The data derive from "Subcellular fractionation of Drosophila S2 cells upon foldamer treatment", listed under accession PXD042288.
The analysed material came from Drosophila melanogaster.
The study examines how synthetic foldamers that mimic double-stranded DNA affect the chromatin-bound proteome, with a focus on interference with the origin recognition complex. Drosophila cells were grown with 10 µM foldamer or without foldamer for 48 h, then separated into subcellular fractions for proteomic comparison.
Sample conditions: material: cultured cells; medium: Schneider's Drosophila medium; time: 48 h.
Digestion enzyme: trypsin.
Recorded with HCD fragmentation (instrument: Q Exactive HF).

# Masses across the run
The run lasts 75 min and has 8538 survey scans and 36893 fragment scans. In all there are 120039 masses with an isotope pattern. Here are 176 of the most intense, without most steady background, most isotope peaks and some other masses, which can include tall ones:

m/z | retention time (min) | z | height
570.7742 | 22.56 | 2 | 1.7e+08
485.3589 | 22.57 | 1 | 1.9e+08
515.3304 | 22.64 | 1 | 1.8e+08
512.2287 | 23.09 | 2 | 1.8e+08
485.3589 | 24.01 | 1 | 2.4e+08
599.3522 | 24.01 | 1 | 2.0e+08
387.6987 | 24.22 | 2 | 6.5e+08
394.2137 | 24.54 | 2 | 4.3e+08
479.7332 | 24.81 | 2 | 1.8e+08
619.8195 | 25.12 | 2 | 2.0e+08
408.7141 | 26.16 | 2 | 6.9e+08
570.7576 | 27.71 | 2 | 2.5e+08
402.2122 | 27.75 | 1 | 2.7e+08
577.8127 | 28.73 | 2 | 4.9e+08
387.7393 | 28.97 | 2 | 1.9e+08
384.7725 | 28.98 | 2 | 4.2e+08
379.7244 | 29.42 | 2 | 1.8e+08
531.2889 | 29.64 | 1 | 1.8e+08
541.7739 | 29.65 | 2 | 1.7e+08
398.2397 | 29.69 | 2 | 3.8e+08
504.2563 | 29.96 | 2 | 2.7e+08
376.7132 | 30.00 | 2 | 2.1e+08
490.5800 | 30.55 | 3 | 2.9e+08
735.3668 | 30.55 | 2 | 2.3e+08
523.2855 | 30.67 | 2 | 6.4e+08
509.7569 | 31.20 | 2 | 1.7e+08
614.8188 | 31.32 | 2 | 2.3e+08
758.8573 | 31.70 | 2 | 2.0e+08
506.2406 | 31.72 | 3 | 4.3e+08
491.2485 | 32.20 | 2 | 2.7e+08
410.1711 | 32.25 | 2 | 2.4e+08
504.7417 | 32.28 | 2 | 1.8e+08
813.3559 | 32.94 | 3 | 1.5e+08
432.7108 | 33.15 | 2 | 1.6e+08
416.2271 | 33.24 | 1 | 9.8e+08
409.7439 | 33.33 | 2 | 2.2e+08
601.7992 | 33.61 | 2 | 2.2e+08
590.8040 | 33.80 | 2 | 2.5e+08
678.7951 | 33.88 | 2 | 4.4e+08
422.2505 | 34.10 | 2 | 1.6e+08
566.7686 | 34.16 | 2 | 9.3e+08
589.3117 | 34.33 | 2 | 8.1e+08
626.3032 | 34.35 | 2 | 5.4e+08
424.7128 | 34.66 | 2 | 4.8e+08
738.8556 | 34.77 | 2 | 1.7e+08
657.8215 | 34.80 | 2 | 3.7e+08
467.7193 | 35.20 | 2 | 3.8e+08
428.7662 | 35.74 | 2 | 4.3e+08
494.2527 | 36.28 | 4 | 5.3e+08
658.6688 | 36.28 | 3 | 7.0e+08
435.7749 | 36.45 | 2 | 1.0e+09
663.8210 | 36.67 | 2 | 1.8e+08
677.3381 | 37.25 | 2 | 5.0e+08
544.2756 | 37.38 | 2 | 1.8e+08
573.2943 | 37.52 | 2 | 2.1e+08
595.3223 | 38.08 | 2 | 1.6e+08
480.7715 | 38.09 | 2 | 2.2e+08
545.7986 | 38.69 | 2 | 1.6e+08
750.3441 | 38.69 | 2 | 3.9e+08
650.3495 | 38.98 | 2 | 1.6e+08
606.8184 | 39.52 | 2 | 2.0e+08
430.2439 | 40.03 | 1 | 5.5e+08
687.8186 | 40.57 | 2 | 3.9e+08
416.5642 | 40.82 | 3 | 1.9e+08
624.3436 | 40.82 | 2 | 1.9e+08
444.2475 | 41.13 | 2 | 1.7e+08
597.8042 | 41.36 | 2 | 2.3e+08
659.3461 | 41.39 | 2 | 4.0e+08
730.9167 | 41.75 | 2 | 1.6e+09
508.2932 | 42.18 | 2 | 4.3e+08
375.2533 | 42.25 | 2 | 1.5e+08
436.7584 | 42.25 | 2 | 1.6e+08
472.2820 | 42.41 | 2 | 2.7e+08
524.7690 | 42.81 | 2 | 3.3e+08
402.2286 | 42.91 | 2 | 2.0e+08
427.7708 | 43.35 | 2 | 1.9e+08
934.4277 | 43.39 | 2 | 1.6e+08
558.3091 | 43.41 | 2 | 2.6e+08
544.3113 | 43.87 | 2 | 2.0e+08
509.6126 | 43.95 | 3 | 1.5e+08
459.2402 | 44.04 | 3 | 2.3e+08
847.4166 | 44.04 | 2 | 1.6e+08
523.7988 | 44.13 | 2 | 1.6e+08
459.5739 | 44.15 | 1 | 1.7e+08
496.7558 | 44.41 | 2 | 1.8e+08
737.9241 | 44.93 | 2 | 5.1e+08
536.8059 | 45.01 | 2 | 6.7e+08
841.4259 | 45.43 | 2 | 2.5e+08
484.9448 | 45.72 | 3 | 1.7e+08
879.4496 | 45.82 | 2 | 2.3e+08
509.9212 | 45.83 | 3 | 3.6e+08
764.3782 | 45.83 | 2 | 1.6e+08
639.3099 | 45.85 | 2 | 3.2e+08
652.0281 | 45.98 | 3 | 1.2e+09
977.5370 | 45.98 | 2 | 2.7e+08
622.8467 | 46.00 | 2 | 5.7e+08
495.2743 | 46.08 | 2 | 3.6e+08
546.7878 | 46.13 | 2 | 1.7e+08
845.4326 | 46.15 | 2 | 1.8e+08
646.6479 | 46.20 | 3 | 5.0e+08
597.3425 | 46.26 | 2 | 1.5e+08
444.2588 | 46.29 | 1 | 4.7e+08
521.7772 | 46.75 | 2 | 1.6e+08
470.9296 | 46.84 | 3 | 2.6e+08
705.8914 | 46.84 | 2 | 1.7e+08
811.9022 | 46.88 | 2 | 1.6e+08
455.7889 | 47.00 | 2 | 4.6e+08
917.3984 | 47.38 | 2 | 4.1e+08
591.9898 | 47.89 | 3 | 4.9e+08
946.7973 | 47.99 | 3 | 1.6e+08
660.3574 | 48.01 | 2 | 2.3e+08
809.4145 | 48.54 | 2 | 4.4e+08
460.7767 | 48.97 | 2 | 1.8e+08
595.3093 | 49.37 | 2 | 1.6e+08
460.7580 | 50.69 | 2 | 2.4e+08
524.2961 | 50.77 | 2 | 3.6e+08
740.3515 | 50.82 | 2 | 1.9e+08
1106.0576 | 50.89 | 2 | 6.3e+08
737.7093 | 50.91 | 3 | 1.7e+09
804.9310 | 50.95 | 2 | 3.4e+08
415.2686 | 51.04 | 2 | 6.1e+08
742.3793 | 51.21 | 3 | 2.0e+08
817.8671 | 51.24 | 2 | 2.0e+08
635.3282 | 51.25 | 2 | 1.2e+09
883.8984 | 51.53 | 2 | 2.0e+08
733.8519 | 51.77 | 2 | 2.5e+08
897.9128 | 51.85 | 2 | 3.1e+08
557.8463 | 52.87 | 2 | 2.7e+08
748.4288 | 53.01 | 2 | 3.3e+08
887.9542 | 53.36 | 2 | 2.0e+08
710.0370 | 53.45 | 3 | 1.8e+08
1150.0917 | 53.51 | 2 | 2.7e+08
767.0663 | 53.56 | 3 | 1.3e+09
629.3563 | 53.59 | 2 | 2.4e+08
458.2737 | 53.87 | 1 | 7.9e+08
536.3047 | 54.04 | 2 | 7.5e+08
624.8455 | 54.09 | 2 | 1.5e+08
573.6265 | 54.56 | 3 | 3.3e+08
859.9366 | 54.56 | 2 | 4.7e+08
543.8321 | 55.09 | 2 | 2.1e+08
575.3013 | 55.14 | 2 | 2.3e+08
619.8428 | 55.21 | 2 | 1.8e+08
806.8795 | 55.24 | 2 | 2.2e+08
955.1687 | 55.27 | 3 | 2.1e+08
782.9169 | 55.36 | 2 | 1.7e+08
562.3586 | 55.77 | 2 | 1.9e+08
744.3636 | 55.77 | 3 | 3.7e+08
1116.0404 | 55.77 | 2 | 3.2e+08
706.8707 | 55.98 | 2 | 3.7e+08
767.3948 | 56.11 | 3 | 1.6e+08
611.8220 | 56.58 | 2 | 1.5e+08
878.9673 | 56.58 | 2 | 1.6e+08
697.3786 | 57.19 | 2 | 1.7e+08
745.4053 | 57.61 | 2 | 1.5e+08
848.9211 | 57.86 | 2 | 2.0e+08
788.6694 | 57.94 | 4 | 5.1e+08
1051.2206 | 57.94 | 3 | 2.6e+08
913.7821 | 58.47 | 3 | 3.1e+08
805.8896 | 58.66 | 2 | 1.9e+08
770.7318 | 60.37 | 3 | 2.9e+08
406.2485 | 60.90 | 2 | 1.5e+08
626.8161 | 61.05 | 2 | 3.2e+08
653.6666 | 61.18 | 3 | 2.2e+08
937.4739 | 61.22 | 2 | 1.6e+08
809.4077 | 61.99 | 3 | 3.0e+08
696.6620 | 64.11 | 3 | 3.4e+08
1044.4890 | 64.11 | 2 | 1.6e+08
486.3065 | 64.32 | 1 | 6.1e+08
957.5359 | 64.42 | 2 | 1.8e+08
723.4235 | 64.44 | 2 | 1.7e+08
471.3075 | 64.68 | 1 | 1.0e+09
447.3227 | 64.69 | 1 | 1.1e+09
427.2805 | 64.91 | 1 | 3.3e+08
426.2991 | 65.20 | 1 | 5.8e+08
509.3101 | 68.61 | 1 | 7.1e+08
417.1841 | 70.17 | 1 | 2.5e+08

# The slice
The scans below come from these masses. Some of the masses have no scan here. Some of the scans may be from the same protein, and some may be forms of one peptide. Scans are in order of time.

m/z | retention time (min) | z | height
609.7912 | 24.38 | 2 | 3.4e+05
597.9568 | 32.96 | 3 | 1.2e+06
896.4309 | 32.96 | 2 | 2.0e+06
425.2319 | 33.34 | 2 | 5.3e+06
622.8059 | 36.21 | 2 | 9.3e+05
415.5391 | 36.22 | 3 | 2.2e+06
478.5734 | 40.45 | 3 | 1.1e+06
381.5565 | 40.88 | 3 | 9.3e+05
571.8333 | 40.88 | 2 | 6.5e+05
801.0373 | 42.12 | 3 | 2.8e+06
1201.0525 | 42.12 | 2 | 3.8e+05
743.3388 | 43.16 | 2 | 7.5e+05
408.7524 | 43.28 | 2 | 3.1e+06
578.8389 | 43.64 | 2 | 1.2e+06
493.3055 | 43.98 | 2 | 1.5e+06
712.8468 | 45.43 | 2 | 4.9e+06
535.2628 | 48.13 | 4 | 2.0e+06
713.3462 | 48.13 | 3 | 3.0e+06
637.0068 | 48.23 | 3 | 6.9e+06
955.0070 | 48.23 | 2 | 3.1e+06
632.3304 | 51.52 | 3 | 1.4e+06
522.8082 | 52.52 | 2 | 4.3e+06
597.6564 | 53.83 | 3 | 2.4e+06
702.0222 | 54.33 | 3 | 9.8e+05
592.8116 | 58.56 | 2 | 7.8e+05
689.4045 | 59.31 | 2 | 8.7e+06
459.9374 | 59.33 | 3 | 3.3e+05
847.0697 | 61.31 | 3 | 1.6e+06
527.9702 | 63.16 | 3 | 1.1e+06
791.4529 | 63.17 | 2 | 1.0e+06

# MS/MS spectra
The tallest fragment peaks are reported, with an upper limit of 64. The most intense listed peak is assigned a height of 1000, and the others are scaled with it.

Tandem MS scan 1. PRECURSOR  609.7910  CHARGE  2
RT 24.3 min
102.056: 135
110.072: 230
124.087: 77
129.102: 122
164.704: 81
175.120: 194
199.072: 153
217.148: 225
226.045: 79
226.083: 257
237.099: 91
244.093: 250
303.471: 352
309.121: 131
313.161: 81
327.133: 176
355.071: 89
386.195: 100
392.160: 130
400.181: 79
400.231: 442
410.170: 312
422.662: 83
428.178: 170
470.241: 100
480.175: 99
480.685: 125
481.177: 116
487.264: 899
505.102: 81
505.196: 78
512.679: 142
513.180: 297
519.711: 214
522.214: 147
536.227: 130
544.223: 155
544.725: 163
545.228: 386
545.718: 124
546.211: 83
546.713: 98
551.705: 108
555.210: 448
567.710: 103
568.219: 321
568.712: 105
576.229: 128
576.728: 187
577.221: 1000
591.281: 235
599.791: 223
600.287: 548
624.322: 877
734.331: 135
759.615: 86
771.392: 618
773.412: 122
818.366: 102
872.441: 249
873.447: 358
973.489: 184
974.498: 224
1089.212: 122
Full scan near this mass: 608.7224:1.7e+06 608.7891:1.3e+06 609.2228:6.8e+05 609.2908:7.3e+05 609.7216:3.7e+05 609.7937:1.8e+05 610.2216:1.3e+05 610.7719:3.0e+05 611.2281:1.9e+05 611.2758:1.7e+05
Ions assigned: 175.12 = y1 +R | 400.23 = y3 +PQ | 487.26 = y4 +S | 624.32 = y5 +H | 771.39 = y6 +F | 386.20 = y6++ | 872.44 = y7 +T | 973.49 = y8 +T | 244.09 = b2 +EN | 470.24 = y4-NH3 | 226.08 = b2-H2O | 327.13 = b3-H2O | 428.18 = b4-H2O | 576.23 = b5-NH3 | 102.06 = a1 | 599.79 = p-H2O++ | 110.07 = imm. H | 600.29 = p-H2O++ isotope | 873.45 = y7 isotope | 974.50 = y8 isotope
Putative IDs:
1. ENTTFHSPQR via the M+2 peak: 99%

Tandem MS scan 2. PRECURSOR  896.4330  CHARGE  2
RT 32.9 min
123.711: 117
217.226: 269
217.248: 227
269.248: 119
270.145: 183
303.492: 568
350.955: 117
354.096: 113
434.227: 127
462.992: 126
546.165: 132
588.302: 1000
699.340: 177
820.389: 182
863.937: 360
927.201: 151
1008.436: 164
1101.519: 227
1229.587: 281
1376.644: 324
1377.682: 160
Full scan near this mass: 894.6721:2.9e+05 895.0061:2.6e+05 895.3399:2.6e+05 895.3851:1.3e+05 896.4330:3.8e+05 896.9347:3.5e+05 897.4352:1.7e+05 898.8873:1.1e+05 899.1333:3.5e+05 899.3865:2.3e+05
Ions assigned: 588.30 = y5 | 1101.52 = y9 | 1229.59 = y10 +Q | 1376.64 = y11 +F | 820.39 = b7 | 699.34 = y6-NH3 | 270.15 = b3-H2O
Putative IDs:
1. SSLQFQEQQQPEQSK: 90%

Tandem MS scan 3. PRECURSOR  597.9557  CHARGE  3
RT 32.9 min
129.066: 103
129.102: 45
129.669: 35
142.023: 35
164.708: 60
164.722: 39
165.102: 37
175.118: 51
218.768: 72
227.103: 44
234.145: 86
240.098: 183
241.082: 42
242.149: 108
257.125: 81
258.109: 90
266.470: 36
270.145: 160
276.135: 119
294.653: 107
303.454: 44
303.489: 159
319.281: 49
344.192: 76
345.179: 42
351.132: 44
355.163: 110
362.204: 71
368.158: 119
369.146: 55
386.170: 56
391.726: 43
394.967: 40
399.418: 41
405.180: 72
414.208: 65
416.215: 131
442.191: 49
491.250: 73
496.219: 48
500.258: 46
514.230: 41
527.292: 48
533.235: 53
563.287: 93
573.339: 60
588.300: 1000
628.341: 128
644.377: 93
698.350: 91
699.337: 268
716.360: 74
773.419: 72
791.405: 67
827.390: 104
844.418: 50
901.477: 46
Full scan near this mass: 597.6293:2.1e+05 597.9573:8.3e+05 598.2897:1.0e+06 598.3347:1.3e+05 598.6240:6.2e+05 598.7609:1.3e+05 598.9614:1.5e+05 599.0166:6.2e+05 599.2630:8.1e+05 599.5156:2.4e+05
Ions assigned: 234.15 = y2 +SK | 362.20 = y3 +Q | 491.25 = y4 +E | 588.30 = y5 +P | 294.65 = y5++ | 716.36 = y6 +Q | 844.42 = y7 +Q | 416.22 = b4 | 563.29 = b5 +F | 129.10 = y1-H2O | 344.19 = y3-H2O | 345.18 = y3-NH3 | 698.35 = y6-H2O | 699.34 = y6-NH3 | 827.39 = y7-NH3 | 270.15 = b3-H2O | 227.10 = internal PE | 240.10 = internal QE-H2O | 242.15 = internal LQ | 257.13 = internal QQ | 258.11 = internal QE | 276.14 = internal QF | 355.16 = internal QPE | 368.16 = internal QEQ-H2O | 386.17 = internal QEQ | 405.18 = internal FQE | 442.19 = internal PEQS | 514.23 = internal QEQQ | 533.24 = internal QFQE
Putative IDs:
1. SSLQFQEQQQPEQSK: 99%

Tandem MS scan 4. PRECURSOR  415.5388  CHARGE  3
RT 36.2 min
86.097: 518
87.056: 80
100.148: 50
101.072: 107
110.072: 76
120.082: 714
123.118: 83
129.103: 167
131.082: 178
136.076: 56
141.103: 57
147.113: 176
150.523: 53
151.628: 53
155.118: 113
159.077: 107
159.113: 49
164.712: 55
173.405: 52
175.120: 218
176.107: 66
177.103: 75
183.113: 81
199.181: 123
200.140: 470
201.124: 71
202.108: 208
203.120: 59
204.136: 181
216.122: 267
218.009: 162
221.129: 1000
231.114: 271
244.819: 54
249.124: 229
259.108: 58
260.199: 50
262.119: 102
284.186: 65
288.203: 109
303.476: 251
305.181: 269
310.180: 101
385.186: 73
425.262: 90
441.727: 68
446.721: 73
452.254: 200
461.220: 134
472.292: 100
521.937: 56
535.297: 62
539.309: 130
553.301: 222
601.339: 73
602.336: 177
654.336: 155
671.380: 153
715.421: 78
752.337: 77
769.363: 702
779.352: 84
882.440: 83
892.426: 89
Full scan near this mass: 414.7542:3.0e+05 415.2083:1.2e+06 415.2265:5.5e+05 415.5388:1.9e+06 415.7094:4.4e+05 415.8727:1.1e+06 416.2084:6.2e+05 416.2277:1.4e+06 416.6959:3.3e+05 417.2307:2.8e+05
Ions assigned: 175.12 = y1 +R | 288.20 = y2 +L | 425.26 = y3 +H | 539.31 = y4 +N | 654.34 = y5 +D | 769.36 = y6 +D | 385.19 = y6++ | 882.44 = y7 +I | 441.73 = y7++ | 249.12 = b2 +TF | 752.34 = y6-NH3 | 231.11 = b2-H2O | 221.13 = a2 | 262.12 = internal FN | 86.10 = imm. L/I | 87.06 = imm. N | 110.07 = imm. H | 120.08 = imm. F
Putative IDs:
1. TFNIDDNHLR: 99%

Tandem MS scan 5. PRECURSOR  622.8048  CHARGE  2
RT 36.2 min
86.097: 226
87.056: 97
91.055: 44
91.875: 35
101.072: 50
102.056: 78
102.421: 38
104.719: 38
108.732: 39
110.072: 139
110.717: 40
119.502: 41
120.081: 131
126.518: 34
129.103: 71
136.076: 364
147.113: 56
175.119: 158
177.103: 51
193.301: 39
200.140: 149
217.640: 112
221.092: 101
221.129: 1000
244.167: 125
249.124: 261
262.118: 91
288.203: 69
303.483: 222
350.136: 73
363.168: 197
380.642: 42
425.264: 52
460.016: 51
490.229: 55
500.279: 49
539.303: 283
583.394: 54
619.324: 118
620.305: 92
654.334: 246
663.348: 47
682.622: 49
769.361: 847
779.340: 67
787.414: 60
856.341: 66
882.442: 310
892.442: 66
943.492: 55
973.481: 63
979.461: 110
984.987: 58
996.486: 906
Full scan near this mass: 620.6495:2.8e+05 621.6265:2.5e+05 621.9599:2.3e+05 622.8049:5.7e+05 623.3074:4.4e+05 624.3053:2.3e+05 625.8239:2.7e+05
The same neutral mass as scan 4, at another charge and at about the same time. Shared peaks include scan 4's b2, y1, y2, y3, y4, y5, y6 and y7.
Ions assigned: 175.12 = y1 +R | 288.20 = y2 +L | 425.26 = y3 +H | 539.30 = y4 +N | 654.33 = y5 +D | 769.36 = y6 +D | 882.44 = y7 +I | 996.49 = y8 +N | 249.12 = b2 +TF | 363.17 = b3 +N | 979.46 = y8-NH3 | 490.23 = y8-NH3++ | 221.13 = a2 | 262.12 = internal FN | 86.10 = imm. L/I | 87.06 = imm. N | 110.07 = imm. H | 120.08 = imm. F
Putative IDs:
1. TFNIDDNHLR: 99%

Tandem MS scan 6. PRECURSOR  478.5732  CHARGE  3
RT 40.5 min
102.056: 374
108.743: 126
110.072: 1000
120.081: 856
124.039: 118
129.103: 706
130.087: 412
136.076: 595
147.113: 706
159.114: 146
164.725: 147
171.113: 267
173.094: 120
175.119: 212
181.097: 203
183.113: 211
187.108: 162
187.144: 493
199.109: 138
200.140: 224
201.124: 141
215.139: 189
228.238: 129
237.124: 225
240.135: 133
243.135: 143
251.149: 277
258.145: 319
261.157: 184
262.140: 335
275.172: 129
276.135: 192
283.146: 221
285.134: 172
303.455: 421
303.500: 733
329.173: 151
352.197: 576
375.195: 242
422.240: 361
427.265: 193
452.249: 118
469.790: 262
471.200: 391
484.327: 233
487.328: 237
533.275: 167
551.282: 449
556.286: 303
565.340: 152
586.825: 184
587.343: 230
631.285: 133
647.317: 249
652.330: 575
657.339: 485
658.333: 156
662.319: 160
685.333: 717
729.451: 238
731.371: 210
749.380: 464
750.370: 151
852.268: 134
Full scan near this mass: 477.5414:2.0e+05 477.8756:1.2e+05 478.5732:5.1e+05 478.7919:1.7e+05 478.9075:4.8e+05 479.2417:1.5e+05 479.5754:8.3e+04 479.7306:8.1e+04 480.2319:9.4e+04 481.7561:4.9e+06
Ions assigned: 147.11 = y1 +K | 275.17 = y2 +Q | 422.24 = y3 +F | 551.28 = y4 +E | 652.33 = y5 +T | 749.38 = y6 +P | 375.20 = y6++ | 215.14 = b2 +TL | 352.20 = b3 +H | 556.29 = b5 +FG | 685.33 = b6 +E | 129.10 = y1-H2O | 130.09 = y1-NH3 | 258.15 = y2-NH3 | 533.28 = y4-H2O | 731.37 = y6-H2O | 187.14 = a2 | 657.34 = a6 | 171.11 = internal PT-CO | 181.10 = internal PT-H2O | 199.11 = internal PT | 251.15 = internal LH | 276.14 = internal FQ | 285.13 = internal HF | 471.20 = internal HFGE | 102.06 = imm. E | 110.07 = imm. H | 120.08 = imm. F
Putative IDs:
1. TLHFGEPTEFQK: 99%

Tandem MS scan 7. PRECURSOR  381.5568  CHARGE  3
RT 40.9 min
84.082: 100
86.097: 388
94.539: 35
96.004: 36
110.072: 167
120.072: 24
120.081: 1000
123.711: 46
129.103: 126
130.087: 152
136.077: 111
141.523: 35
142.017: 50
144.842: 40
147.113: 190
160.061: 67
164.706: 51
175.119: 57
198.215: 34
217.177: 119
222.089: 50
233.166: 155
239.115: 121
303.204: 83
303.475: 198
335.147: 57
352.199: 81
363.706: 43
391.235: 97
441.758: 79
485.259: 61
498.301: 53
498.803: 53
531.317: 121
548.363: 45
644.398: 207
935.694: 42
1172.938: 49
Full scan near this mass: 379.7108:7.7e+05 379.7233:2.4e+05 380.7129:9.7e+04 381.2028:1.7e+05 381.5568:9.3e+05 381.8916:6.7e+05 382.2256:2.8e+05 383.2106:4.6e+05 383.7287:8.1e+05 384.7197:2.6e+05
Ions assigned: 147.11 = y1 +K | 303.20 = y3 +GV | 531.32 = y5 +VE | 644.40 = y6 +L | 391.24 = y7++ +H | 441.76 = y8++ +T | 498.30 = y9++ +L | 129.10 = y1-H2O | 130.09 = y1-NH3 | 233.17 = a2 | 239.12 = internal TH | 352.20 = internal LTH | 84.08 = imm. K-NH3 | 86.10 = imm. L/I | 110.07 = imm. H | 120.08 = imm. F | 498.80 = y9++ isotope
Putative IDs:
1. FLTHLVEGVK: 99%

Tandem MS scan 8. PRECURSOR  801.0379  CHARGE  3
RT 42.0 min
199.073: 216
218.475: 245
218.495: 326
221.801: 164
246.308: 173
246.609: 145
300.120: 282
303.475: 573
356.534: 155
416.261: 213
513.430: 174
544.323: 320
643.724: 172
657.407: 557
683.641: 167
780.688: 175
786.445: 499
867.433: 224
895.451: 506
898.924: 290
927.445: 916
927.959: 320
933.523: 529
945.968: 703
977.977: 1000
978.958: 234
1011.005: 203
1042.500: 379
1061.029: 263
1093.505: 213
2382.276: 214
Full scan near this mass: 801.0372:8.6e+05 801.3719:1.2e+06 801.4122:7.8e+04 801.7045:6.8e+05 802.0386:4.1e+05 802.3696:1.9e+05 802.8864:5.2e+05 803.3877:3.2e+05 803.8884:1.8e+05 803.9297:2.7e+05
Ions assigned: 416.26 = y3 +QLR | 544.32 = y4 +Q | 657.41 = y5 +L | 786.45 = y6 +E | 933.52 = y7 +F | 898.92 = y14++ | 927.45 = y15++ +G | 977.98 = y16++ +T | 1042.50 = y17++ +E | 895.45 = y15-CH4SO++ | 945.97 = y16-CH4SO++ | 199.07 = b2-H2O | 300.12 = b3-H2O
Putative IDs:
1. ESTETGSERETNM(ox)FELQQLR: 90%

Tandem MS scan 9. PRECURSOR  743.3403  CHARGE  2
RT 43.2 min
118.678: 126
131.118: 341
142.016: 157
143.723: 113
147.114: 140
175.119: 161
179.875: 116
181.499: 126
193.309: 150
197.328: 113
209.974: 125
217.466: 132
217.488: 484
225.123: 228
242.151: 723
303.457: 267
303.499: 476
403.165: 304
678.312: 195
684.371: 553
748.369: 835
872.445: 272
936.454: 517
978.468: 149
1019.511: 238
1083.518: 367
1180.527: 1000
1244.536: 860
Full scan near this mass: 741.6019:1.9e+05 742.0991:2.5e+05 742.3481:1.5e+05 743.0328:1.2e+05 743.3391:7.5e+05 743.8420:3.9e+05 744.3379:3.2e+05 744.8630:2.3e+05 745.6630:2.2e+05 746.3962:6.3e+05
Ions assigned: 175.12 = y1 +R | 748.37 = y6 | 936.45 = y8 +ST | 1083.52 = y9 +F | 1244.54 = y10 +C[+58.0055] | 242.15 = b2 +IQ | 403.17 = b3 +C[+58.0055] | 684.37 = y6-CH4SO | 872.45 = y8-CH4SO | 1180.53 = y10-CH4SO | 225.12 = b2-NH3
Putative IDs:
1. IQC[+58.0055]FSTPSEM[+15.9949]LR: 90%

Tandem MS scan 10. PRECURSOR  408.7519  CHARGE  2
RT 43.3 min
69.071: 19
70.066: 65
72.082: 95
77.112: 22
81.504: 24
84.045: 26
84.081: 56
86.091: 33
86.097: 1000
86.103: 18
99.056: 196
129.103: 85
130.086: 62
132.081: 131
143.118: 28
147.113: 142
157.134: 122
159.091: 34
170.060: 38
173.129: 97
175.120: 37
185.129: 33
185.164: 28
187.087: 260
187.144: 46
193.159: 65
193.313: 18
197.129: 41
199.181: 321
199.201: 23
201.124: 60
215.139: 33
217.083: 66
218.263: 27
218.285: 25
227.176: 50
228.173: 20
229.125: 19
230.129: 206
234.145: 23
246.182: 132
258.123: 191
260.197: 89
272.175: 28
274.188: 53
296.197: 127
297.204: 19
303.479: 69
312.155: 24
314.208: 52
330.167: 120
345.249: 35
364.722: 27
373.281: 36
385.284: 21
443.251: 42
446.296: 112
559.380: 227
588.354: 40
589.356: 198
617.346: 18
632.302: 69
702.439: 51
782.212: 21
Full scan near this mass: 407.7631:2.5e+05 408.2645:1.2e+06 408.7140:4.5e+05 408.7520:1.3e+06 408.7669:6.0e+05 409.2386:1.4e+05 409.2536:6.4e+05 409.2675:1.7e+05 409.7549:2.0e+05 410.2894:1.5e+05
Ions assigned: 147.11 = y1 +K | 246.18 = y2 +V | 345.25 = y3 +V | 446.30 = y4 +T | 559.38 = y5 +I | 258.12 = b2 +AW | 129.10 = y1-H2O | 130.09 = y1-NH3 | 215.14 = y4-NH3++ | 364.72 = y6-NH3++ | 230.13 = a2 | 173.13 = internal TV-CO | 201.12 = internal TV | 296.20 = internal ITV-H2O | 314.21 = internal ITV | 72.08 = imm. V | 84.08 = imm. K-NH3 | 86.10 = imm. L/I | 159.09 = imm. W
Putative IDs:
1. AWITVVK: 90%

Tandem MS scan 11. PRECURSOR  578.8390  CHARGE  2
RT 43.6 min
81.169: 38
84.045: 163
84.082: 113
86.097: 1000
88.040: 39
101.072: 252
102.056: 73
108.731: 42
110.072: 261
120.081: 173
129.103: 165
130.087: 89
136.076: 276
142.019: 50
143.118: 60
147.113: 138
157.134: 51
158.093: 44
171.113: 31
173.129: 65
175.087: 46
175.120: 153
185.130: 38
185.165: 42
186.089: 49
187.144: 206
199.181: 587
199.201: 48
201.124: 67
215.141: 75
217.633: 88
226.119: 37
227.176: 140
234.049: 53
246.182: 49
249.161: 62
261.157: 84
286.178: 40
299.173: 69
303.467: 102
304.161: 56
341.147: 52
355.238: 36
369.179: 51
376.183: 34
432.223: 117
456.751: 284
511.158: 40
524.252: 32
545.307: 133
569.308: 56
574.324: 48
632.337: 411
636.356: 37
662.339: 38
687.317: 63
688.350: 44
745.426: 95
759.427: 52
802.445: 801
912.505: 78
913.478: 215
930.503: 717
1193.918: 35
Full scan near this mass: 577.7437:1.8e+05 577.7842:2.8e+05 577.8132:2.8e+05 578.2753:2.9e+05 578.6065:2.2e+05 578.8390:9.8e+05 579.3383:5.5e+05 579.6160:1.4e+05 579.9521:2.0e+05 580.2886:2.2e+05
Ions assigned: 175.12 = y1 +R | 304.16 = y2 +E | 432.22 = y3 +Q | 545.31 = y4 +L | 632.34 = y5 +S | 745.43 = y6 +L | 802.45 = y7 +G | 930.50 = y8 +Q | 227.18 = b2 +LI | 355.24 = b3 +Q | 158.09 = y1-NH3 | 913.48 = y8-NH3 | 456.75 = y8-H2O++ | 199.18 = a2 | 143.12 = internal GL-CO | 171.11 = internal GL | 173.13 = internal LS-CO | 186.09 = internal QG | 201.12 = internal LS | 299.17 = internal IQG | 84.05 = imm. E-H2O | 86.10 = imm. L/I | 101.07 = imm. Q | 102.06 = imm. E
Putative IDs:
1. LIQGLSLQER: 99%

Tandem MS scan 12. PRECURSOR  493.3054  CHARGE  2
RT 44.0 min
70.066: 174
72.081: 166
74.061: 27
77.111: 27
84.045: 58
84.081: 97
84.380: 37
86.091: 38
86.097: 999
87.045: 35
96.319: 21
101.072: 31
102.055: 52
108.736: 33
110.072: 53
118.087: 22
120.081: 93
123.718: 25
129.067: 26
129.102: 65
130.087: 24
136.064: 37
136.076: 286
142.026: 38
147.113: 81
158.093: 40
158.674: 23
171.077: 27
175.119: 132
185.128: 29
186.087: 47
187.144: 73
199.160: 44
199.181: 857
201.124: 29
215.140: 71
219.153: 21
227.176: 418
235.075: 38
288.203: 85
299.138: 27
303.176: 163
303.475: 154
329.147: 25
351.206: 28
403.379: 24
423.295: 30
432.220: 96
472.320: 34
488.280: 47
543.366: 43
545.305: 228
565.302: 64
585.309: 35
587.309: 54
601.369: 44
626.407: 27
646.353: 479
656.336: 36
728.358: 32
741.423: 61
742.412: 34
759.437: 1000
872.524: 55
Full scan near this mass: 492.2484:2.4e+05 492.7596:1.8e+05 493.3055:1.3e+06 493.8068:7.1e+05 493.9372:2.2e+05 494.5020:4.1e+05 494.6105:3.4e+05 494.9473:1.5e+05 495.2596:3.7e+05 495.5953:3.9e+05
Ions assigned: 175.12 = y1 +R | 303.18 = y2 +Q | 432.22 = y3 +E | 545.31 = y4 +I | 646.35 = y5 +T | 759.44 = y6 +L | 872.52 = y7 +I | 227.18 = b2 +LI | 158.09 = y1-NH3 | 741.42 = y6-H2O | 742.41 = y6-NH3 | 423.30 = b4-H2O | 199.18 = a2 | 187.14 = internal LT-CO | 215.14 = internal LT | 74.06 = imm. T | 84.05 = imm. E-H2O | 86.10 = imm. L/I | 101.07 = imm. Q | 102.06 = imm. E
Putative IDs:
1. LILTIEQR: 99%

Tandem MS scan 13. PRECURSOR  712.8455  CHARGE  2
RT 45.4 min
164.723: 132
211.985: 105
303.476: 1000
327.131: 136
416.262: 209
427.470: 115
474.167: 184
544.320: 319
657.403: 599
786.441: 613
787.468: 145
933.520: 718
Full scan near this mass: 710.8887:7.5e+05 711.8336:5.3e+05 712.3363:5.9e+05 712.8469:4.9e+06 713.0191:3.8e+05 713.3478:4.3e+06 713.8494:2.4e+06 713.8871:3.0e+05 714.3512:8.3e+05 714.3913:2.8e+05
Against scan 8, this peptide measures about 976.42 Da lighter. Recurring here: that scan's y3, y4, y5, y6 and y7.
Ions assigned: 416.26 = y3 +QLR | 544.32 = y4 +Q | 657.40 = y5 +L | 786.44 = y6 +E | 933.52 = y7 +F | 327.13 = b3-H2O | 474.17 = b4-H2O
Putative IDs:
1. ETNM(ox)FELQQLR: 99%

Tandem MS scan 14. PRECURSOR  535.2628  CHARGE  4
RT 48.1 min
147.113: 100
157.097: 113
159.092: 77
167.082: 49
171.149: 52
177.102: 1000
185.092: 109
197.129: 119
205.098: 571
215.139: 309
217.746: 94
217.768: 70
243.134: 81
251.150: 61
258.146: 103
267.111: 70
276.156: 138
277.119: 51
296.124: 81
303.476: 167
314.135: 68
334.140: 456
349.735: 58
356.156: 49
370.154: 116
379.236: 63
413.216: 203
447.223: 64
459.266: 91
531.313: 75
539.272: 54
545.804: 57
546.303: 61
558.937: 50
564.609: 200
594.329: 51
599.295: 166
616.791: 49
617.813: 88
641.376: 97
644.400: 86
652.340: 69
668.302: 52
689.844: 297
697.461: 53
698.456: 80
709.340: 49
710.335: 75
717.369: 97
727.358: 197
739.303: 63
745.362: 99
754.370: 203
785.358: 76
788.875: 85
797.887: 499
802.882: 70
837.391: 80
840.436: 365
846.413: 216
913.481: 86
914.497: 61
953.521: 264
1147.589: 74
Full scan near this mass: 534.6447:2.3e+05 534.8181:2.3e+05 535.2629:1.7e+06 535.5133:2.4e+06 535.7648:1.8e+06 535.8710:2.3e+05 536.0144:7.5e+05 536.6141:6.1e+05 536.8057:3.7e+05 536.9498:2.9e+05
Ions assigned: 147.11 = y1 +K | 276.16 = y2 +E | 413.22 = y3 +H | 599.30 = y4 +W | 727.36 = y5 +Q | 840.44 = y6 +L | 953.52 = y7 +L | 1147.59 = y9 +GH | 617.81 = y10++ +S | 689.84 = y12++ +GS | 754.37 = y13++ +E | 797.89 = y14++ +S | 846.41 = y15++ +P | 564.61 = y15+++ | 205.10 = b2 +GF | 334.14 = b3 +E | 447.22 = b4 +I | 258.15 = y2-H2O | 709.34 = y5-H2O | 710.34 = y5-NH3 | 652.34 = y11-H2O++ | 745.36 = y13-H2O++ | 788.88 = y14-H2O++ | 177.10 = a2 | 157.10 = internal PS-CO | 167.08 = internal PS-H2O | 185.09 = internal PS | 215.14 = internal EI-CO | 243.13 = internal EI | 251.15 = internal HL | 267.11 = internal HE | 277.12 = internal FE | 296.12 = internal PSE-H2O | 314.14 = internal PSE | 159.09 = imm. W
Putative IDs:
1. GFEIPSEGSSGHLLQWHEK: 99%

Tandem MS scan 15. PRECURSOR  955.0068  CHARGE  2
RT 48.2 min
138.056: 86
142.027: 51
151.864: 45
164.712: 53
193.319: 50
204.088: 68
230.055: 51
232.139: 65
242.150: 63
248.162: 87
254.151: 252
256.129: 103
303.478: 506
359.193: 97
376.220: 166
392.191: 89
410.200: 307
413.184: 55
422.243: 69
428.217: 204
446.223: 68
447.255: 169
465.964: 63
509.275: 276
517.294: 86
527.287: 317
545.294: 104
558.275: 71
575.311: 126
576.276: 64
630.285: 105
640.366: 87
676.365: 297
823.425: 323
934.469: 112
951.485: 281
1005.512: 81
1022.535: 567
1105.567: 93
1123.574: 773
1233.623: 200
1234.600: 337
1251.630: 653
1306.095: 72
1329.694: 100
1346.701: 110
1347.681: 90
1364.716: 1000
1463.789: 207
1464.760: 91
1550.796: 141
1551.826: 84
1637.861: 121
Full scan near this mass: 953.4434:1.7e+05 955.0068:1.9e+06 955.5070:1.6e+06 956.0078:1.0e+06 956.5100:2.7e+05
Ions assigned: 248.16 = y2 +TK | 376.22 = y4 +GA | 447.26 = y5 +A | 575.31 = y6 +Q | 676.37 = y7 +T | 823.43 = y8 +F | 951.49 = y9 +Q | 1022.54 = y10 +A | 1123.57 = y11 +T | 1251.63 = y12 +Q | 1364.72 = y13 +I | 1463.79 = y14 +V | 1550.80 = y15 +S | 1637.86 = y16 +S | 359.19 = b4 | 446.22 = b5 +S | 545.29 = b6 +V | 1233.62 = b12 | 934.47 = y9-NH3 | 1005.51 = y10-NH3 | 1105.57 = y11-H2O | 1234.60 = y12-NH3 | 1346.70 = y13-H2O | 1347.68 = y13-NH3 | 254.15 = b3-H2O | 428.22 = b5-H2O | 527.29 = b6-H2O | 640.37 = b7-H2O | 517.29 = a6 | 242.15 = internal IQ
Putative IDs:
1. ATVSSVIQTAQFTQAGATK: 99%

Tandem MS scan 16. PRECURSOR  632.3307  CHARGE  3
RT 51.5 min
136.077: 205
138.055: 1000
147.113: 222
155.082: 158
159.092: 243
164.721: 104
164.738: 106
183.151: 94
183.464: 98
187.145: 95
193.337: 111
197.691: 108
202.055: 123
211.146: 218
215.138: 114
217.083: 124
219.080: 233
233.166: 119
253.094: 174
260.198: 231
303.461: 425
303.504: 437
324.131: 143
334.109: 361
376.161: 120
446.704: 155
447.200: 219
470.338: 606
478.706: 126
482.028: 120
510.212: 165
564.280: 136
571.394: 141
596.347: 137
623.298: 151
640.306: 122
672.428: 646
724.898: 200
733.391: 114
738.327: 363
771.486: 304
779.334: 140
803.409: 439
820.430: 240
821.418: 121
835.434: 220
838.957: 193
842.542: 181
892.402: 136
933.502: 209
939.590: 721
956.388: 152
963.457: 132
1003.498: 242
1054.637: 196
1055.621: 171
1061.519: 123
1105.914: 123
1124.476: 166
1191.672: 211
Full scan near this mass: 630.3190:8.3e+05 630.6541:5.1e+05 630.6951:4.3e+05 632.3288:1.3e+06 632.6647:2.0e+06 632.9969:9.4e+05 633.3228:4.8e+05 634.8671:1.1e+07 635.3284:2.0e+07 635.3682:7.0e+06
Ions assigned: 147.11 = y1 +K | 260.20 = y2 +L | 187.15 = y3++ +I | 470.34 = y4 +P | 672.43 = y6 +TT | 771.49 = y7 +V | 842.54 = y8 +A | 939.59 = y9 +P | 1191.67 = y11 +HD | 596.35 = y11++ | 724.90 = y13++ +WA | 838.96 = y15++ +DL | 219.08 = b2 +AM(ox) | 334.11 = b3 +D | 956.39 = b8 | 478.71 = b8++ | 1124.48 = b10 +PA | 155.08 = b2-CH4SO | 892.40 = b8-CH4SO | 324.13 = internal AHD | 510.21 = internal WAHD | 159.09 = imm. W
Putative IDs:
1. AM(ox)DLWAHDPAVTTPILK: 99%

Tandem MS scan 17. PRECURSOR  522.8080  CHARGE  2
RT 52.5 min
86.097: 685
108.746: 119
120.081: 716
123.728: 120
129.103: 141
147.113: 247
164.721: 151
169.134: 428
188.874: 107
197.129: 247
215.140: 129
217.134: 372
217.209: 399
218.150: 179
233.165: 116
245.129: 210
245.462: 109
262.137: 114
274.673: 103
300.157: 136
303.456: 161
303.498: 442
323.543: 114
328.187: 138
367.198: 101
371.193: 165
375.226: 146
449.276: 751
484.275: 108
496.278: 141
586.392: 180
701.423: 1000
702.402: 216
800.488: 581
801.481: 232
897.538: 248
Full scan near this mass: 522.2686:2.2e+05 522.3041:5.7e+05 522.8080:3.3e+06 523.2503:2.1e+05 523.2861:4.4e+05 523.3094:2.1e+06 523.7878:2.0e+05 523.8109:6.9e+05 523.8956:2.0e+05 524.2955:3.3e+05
Ions assigned: 147.11 = y1 +K | 218.15 = y2 +A | 586.39 = y6 | 701.42 = y7 +D | 800.49 = y8 +V | 897.54 = y9 +P | 449.28 = y9++ | 245.13 = b2 +FP | 129.10 = y1-H2O | 217.13 = a2 | 169.13 = internal PV-CO | 197.13 = internal PV | 300.16 = internal DAL | 371.19 = internal DALA | 496.28 = internal PVDAL | 86.10 = imm. L/I | 120.08 = imm. F
Putative IDs:
1. FPVDALALAK: 99%

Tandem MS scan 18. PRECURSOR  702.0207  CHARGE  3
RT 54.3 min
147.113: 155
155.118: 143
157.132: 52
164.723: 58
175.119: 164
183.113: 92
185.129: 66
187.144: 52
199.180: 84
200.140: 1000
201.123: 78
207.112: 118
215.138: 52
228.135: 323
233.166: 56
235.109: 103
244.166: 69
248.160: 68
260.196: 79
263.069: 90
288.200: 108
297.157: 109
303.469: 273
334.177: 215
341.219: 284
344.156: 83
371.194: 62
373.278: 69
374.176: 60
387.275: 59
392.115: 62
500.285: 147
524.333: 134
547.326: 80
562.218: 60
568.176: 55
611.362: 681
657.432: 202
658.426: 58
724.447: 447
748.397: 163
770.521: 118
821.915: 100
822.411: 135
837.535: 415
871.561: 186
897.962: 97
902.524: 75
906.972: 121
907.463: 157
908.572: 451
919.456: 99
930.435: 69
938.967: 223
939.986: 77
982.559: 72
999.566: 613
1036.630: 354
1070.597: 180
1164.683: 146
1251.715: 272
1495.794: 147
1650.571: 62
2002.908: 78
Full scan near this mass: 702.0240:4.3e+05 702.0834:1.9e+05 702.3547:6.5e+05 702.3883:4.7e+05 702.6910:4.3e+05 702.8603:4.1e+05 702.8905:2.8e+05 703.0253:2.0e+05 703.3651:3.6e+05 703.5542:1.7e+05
Ions assigned: 175.12 = y1 +R | 288.20 = y2 +L | 387.28 = y3 +V | 524.33 = y4 +H | 611.36 = y5 +S | 724.45 = y6 +I | 837.54 = y7 +L | 908.57 = y8 +A | 1036.63 = y9 +Q | 1164.68 = y10 +Q | 1251.72 = y11 +S | 1495.79 = y13 +DE | 748.40 = y13++ | 821.92 = y14++ +M(ox) | 938.97 = y16++ +SF | 228.14 = b2 +NI | 906.97 = y16-CH4SO++ | 297.16 = b3-H2O | 200.14 = a2 | 157.13 = internal AL-CO | 183.11 = internal IS-H2O | 185.13 = internal AL | 201.12 = internal IS | 207.11 = internal SF-CO | 235.11 = internal SF | 263.07 = internal M(ox)D | 344.16 = internal SQQ | 392.12 = internal M(ox)DE | 822.41 = y14++ isotope
Putative IDs:
1. NISFM(ox)DESQQALISHVLR: 99%

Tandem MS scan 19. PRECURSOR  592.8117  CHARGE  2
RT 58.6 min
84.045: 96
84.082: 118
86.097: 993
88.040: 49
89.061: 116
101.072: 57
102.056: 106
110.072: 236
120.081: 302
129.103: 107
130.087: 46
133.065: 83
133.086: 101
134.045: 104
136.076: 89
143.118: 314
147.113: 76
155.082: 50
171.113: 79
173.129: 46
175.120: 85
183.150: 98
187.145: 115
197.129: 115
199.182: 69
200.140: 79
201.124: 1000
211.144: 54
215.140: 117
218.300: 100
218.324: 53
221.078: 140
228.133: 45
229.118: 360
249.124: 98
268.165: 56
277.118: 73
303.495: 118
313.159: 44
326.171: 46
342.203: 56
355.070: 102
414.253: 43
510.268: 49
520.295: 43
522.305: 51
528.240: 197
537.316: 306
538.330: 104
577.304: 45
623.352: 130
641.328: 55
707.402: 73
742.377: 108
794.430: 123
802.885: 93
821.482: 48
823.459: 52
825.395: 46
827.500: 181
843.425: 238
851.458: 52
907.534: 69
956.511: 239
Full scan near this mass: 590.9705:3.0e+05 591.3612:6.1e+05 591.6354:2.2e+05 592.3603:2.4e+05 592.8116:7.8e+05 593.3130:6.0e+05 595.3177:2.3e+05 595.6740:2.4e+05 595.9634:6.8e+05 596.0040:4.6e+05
Ions assigned: 134.05 = y1 +D | 221.08 = y2 +S | 528.24 = y5 +HGL | 641.33 = y6 +L | 742.38 = y7 +T | 843.43 = y8 +T | 956.51 = y9 +L | 229.12 = b2 +DI | 342.20 = b3 +L | 794.43 = b7 | 851.46 = b8 +G | 88.04 = a1 | 201.12 = a2 | 143.12 = internal GL-CO | 171.11 = internal GL | 187.15 = internal LT-CO | 197.13 = internal LT-H2O | 215.14 = internal LT | 86.10 = imm. L/I | 110.07 = imm. H
Putative IDs:
1. DILTTLHGLSD: 99%

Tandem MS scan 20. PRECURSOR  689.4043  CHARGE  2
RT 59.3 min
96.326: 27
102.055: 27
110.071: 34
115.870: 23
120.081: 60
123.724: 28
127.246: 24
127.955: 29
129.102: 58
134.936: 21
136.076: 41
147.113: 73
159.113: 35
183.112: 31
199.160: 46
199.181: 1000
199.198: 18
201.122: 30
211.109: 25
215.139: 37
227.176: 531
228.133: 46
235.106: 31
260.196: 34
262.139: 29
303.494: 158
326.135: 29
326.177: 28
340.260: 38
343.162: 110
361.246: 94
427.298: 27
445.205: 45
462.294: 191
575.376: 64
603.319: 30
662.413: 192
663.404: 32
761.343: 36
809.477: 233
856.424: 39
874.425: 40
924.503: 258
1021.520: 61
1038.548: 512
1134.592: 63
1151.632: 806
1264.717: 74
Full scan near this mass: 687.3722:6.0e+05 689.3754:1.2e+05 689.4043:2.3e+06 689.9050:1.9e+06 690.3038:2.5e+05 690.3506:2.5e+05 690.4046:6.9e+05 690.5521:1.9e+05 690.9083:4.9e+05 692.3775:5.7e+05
Ions assigned: 147.11 = y1 +K | 260.20 = y2 +L | 361.25 = y3 +T | 462.29 = y4 +T | 575.38 = y5 +L | 662.41 = y6 +S | 809.48 = y7 +F | 924.50 = y8 +D | 1038.55 = y9 +N | 1151.63 = y10 +L | 1264.72 = y11 +I | 227.18 = b2 +II | 340.26 = b3 +L | 129.10 = y1-H2O | 1021.52 = y9-NH3 | 199.18 = a2 | 183.11 = internal SL-H2O | 201.12 = internal SL | 215.14 = internal LT | 228.13 = internal LN | 235.11 = internal FS | 343.16 = internal LND | 120.08 = imm. F
Putative IDs:
1. IILNDFSLTTLK: 99%

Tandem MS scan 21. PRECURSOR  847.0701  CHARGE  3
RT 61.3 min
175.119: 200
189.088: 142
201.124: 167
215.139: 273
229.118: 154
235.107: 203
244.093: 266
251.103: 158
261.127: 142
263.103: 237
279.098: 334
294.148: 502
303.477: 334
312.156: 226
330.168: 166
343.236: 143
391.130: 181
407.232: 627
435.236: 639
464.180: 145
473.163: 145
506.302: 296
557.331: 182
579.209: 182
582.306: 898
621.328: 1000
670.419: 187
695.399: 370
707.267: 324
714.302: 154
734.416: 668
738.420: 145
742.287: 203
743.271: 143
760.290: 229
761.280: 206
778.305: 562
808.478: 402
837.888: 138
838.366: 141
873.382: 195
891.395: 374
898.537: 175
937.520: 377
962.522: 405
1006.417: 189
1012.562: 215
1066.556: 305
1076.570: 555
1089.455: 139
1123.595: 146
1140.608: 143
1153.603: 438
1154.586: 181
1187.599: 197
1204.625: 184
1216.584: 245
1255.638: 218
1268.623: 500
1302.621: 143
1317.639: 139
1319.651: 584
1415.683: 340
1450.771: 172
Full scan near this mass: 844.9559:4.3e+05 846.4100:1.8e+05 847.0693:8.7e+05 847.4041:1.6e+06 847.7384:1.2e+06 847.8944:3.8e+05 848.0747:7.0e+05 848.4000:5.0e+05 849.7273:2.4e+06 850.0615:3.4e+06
Ions assigned: 294.15 = y2 +M(ox)K | 407.23 = y3 +L | 506.30 = y4 +V | 621.33 = y5 +D | 734.42 = y6 +I | 962.52 = y8 +DL | 1076.57 = y9 +N | 1204.63 = y10 +Q | 1319.65 = y11 +D | 189.09 = b2 +ST | 464.18 = b4 +QM(ox) | 579.21 = b5 +D | 707.27 = b6 +Q | 778.31 = b7 +A | 891.40 = b8 +I | 1006.42 = b9 +D | 343.24 = y3-CH4SO | 557.33 = y5-CH4SO | 670.42 = y6-CH4SO | 1012.56 = y9-CH4SO | 1187.60 = y10-NH3 | 1302.62 = y11-NH3 | 714.30 = b7-CH4SO | 760.29 = b7-H2O | 761.28 = b7-NH3 | 873.38 = b8-H2O | 1089.46 = b10-H2O | 201.12 = internal ID-CO | 215.14 = internal TL | 229.12 = internal ID | 244.09 = internal DQ | 261.13 = internal LM(ox) | 312.16 = internal IDT-H2O | 330.17 = internal IDT | 391.13 = internal QM(ox)D | 473.16 = internal DQND
Putative IDs:
1. STQM(ox)DQAIDTLDQNDLIDVLM(ox)K: 99%

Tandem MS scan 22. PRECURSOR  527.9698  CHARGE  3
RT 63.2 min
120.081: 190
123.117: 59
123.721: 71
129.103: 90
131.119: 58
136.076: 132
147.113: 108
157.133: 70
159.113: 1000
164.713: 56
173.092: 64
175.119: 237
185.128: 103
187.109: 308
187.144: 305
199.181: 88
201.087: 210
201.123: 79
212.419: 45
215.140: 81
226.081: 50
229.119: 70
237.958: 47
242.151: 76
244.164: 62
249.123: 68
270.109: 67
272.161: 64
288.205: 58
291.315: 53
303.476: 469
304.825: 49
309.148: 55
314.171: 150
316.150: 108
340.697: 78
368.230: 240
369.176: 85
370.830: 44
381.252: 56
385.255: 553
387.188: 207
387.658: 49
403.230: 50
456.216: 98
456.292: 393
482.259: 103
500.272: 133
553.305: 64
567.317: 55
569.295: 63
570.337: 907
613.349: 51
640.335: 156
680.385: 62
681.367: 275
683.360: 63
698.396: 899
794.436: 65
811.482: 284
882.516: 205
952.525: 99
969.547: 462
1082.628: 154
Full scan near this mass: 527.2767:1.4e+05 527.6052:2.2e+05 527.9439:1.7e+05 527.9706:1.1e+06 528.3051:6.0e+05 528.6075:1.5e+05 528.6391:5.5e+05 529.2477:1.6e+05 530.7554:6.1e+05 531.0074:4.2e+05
Ions assigned: 175.12 = y1 +R | 288.21 = y2 +L | 385.26 = y3 +P | 456.29 = y4 +A | 570.34 = y5 +N | 698.40 = y6 +Q | 811.48 = y7 +L | 882.52 = y8 +A | 969.55 = y9 +S | 1082.63 = y10 +L | 187.11 = b2 +SV | 316.15 = b3 +E | 387.19 = b4 +A | 500.27 = b5 +L | 368.23 = y3-NH3 | 553.31 = y5-NH3 | 681.37 = y6-NH3 | 952.53 = y9-NH3 | 369.18 = b4-H2O | 482.26 = b5-H2O | 159.11 = a2 | 157.13 = internal AL-CO | 173.09 = internal EA-CO | 185.13 = internal AL | 201.09 = internal EA | 201.12 = internal LS | 229.12 = internal VE | 242.15 = internal LQ | 272.16 = internal LSA | 314.17 = internal EAL
Putative IDs:
1. SVEALLSALQNAPLR: 99%

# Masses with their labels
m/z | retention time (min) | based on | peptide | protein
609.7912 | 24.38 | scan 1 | ENTTFHSPQR via the M+2 peak | ORF
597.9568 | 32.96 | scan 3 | SSLQFQEQQQPEQSK | ORF
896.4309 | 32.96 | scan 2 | SSLQFQEQQQPEQSK | ORF
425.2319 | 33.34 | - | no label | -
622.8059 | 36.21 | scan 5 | TFNIDDNHLR | ORF
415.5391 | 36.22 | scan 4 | TFNIDDNHLR | ORF
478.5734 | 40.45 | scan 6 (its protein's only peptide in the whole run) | TLHFGEPTEFQK | ApepP (rests on one peptide)
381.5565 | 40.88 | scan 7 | FLTHLVEGVK | Ranbp16
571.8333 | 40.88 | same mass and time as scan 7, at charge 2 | FLTHLVEGVK | Ranbp16
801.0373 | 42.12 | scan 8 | ESTETGSERETNM(ox)FELQQLR | ORF
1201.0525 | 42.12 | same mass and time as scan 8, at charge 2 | ESTETGSERETNM(ox)FELQQLR | ORF
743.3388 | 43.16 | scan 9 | IQC[+58.0055]FSTPSEM[+15.9949]LR | ORF
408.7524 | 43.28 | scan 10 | AWITVVK | ORF
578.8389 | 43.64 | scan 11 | LIQGLSLQER | Ranbp16
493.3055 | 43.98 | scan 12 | LILTIEQR | Ranbp16
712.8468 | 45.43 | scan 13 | ETNM(ox)FELQQLR | ORF
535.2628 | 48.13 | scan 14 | GFEIPSEGSSGHLLQWHEK | Arpc5
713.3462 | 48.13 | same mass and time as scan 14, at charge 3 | GFEIPSEGSSGHLLQWHEK | Arpc5
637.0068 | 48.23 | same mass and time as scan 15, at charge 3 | ATVSSVIQTAQFTQAGATK | ORF
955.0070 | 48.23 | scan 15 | ATVSSVIQTAQFTQAGATK | ORF
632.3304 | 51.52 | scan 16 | AM(ox)DLWAHDPAVTTPILK | Ranbp16
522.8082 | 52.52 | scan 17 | FPVDALALAK | ORF
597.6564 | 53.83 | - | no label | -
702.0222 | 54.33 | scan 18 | NISFM(ox)DESQQALISHVLR | Ranbp16
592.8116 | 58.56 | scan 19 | DILTTLHGLSD | Ranbp16
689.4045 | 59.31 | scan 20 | IILNDFSLTTLK | ORF
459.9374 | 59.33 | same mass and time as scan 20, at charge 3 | IILNDFSLTTLK | ORF
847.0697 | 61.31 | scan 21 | STQM(ox)DQAIDTLDQNDLIDVLM(ox)K | Arpc5
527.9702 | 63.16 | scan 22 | SVEALLSALQNAPLR | Arpc5
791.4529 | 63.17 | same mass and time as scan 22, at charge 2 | SVEALLSALQNAPLR | Arpc5

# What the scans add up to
- Scans 1, 2, 3, 4, 5, 8, 9, 10, 13, 15, 17 and 20: 10 peptides of RNA-directed DNA polymerase (ORF, Q94885). These scans cover residues 5-16, 88-107, 122-165, 175-184, 198-204, 209-218 and 319-330 of its 1494 residues.
- Scans 7, 11, 12, 16, 18 and 19: 6 peptides of Ran-binding protein 16 (Ranbp16, Q9GQN0). These scans cover residues 65-74, 200-217, 299-319, 752-768 and 865-872 of its 1098 residues.
- Scans 14, 21 and 22: 3 peptides of Actin-related protein 2/3 complex subunit 5 (Arpc5, Q9VQD8). These scans cover residues 50-64, 87-108 and 113-131 of its 151 residues.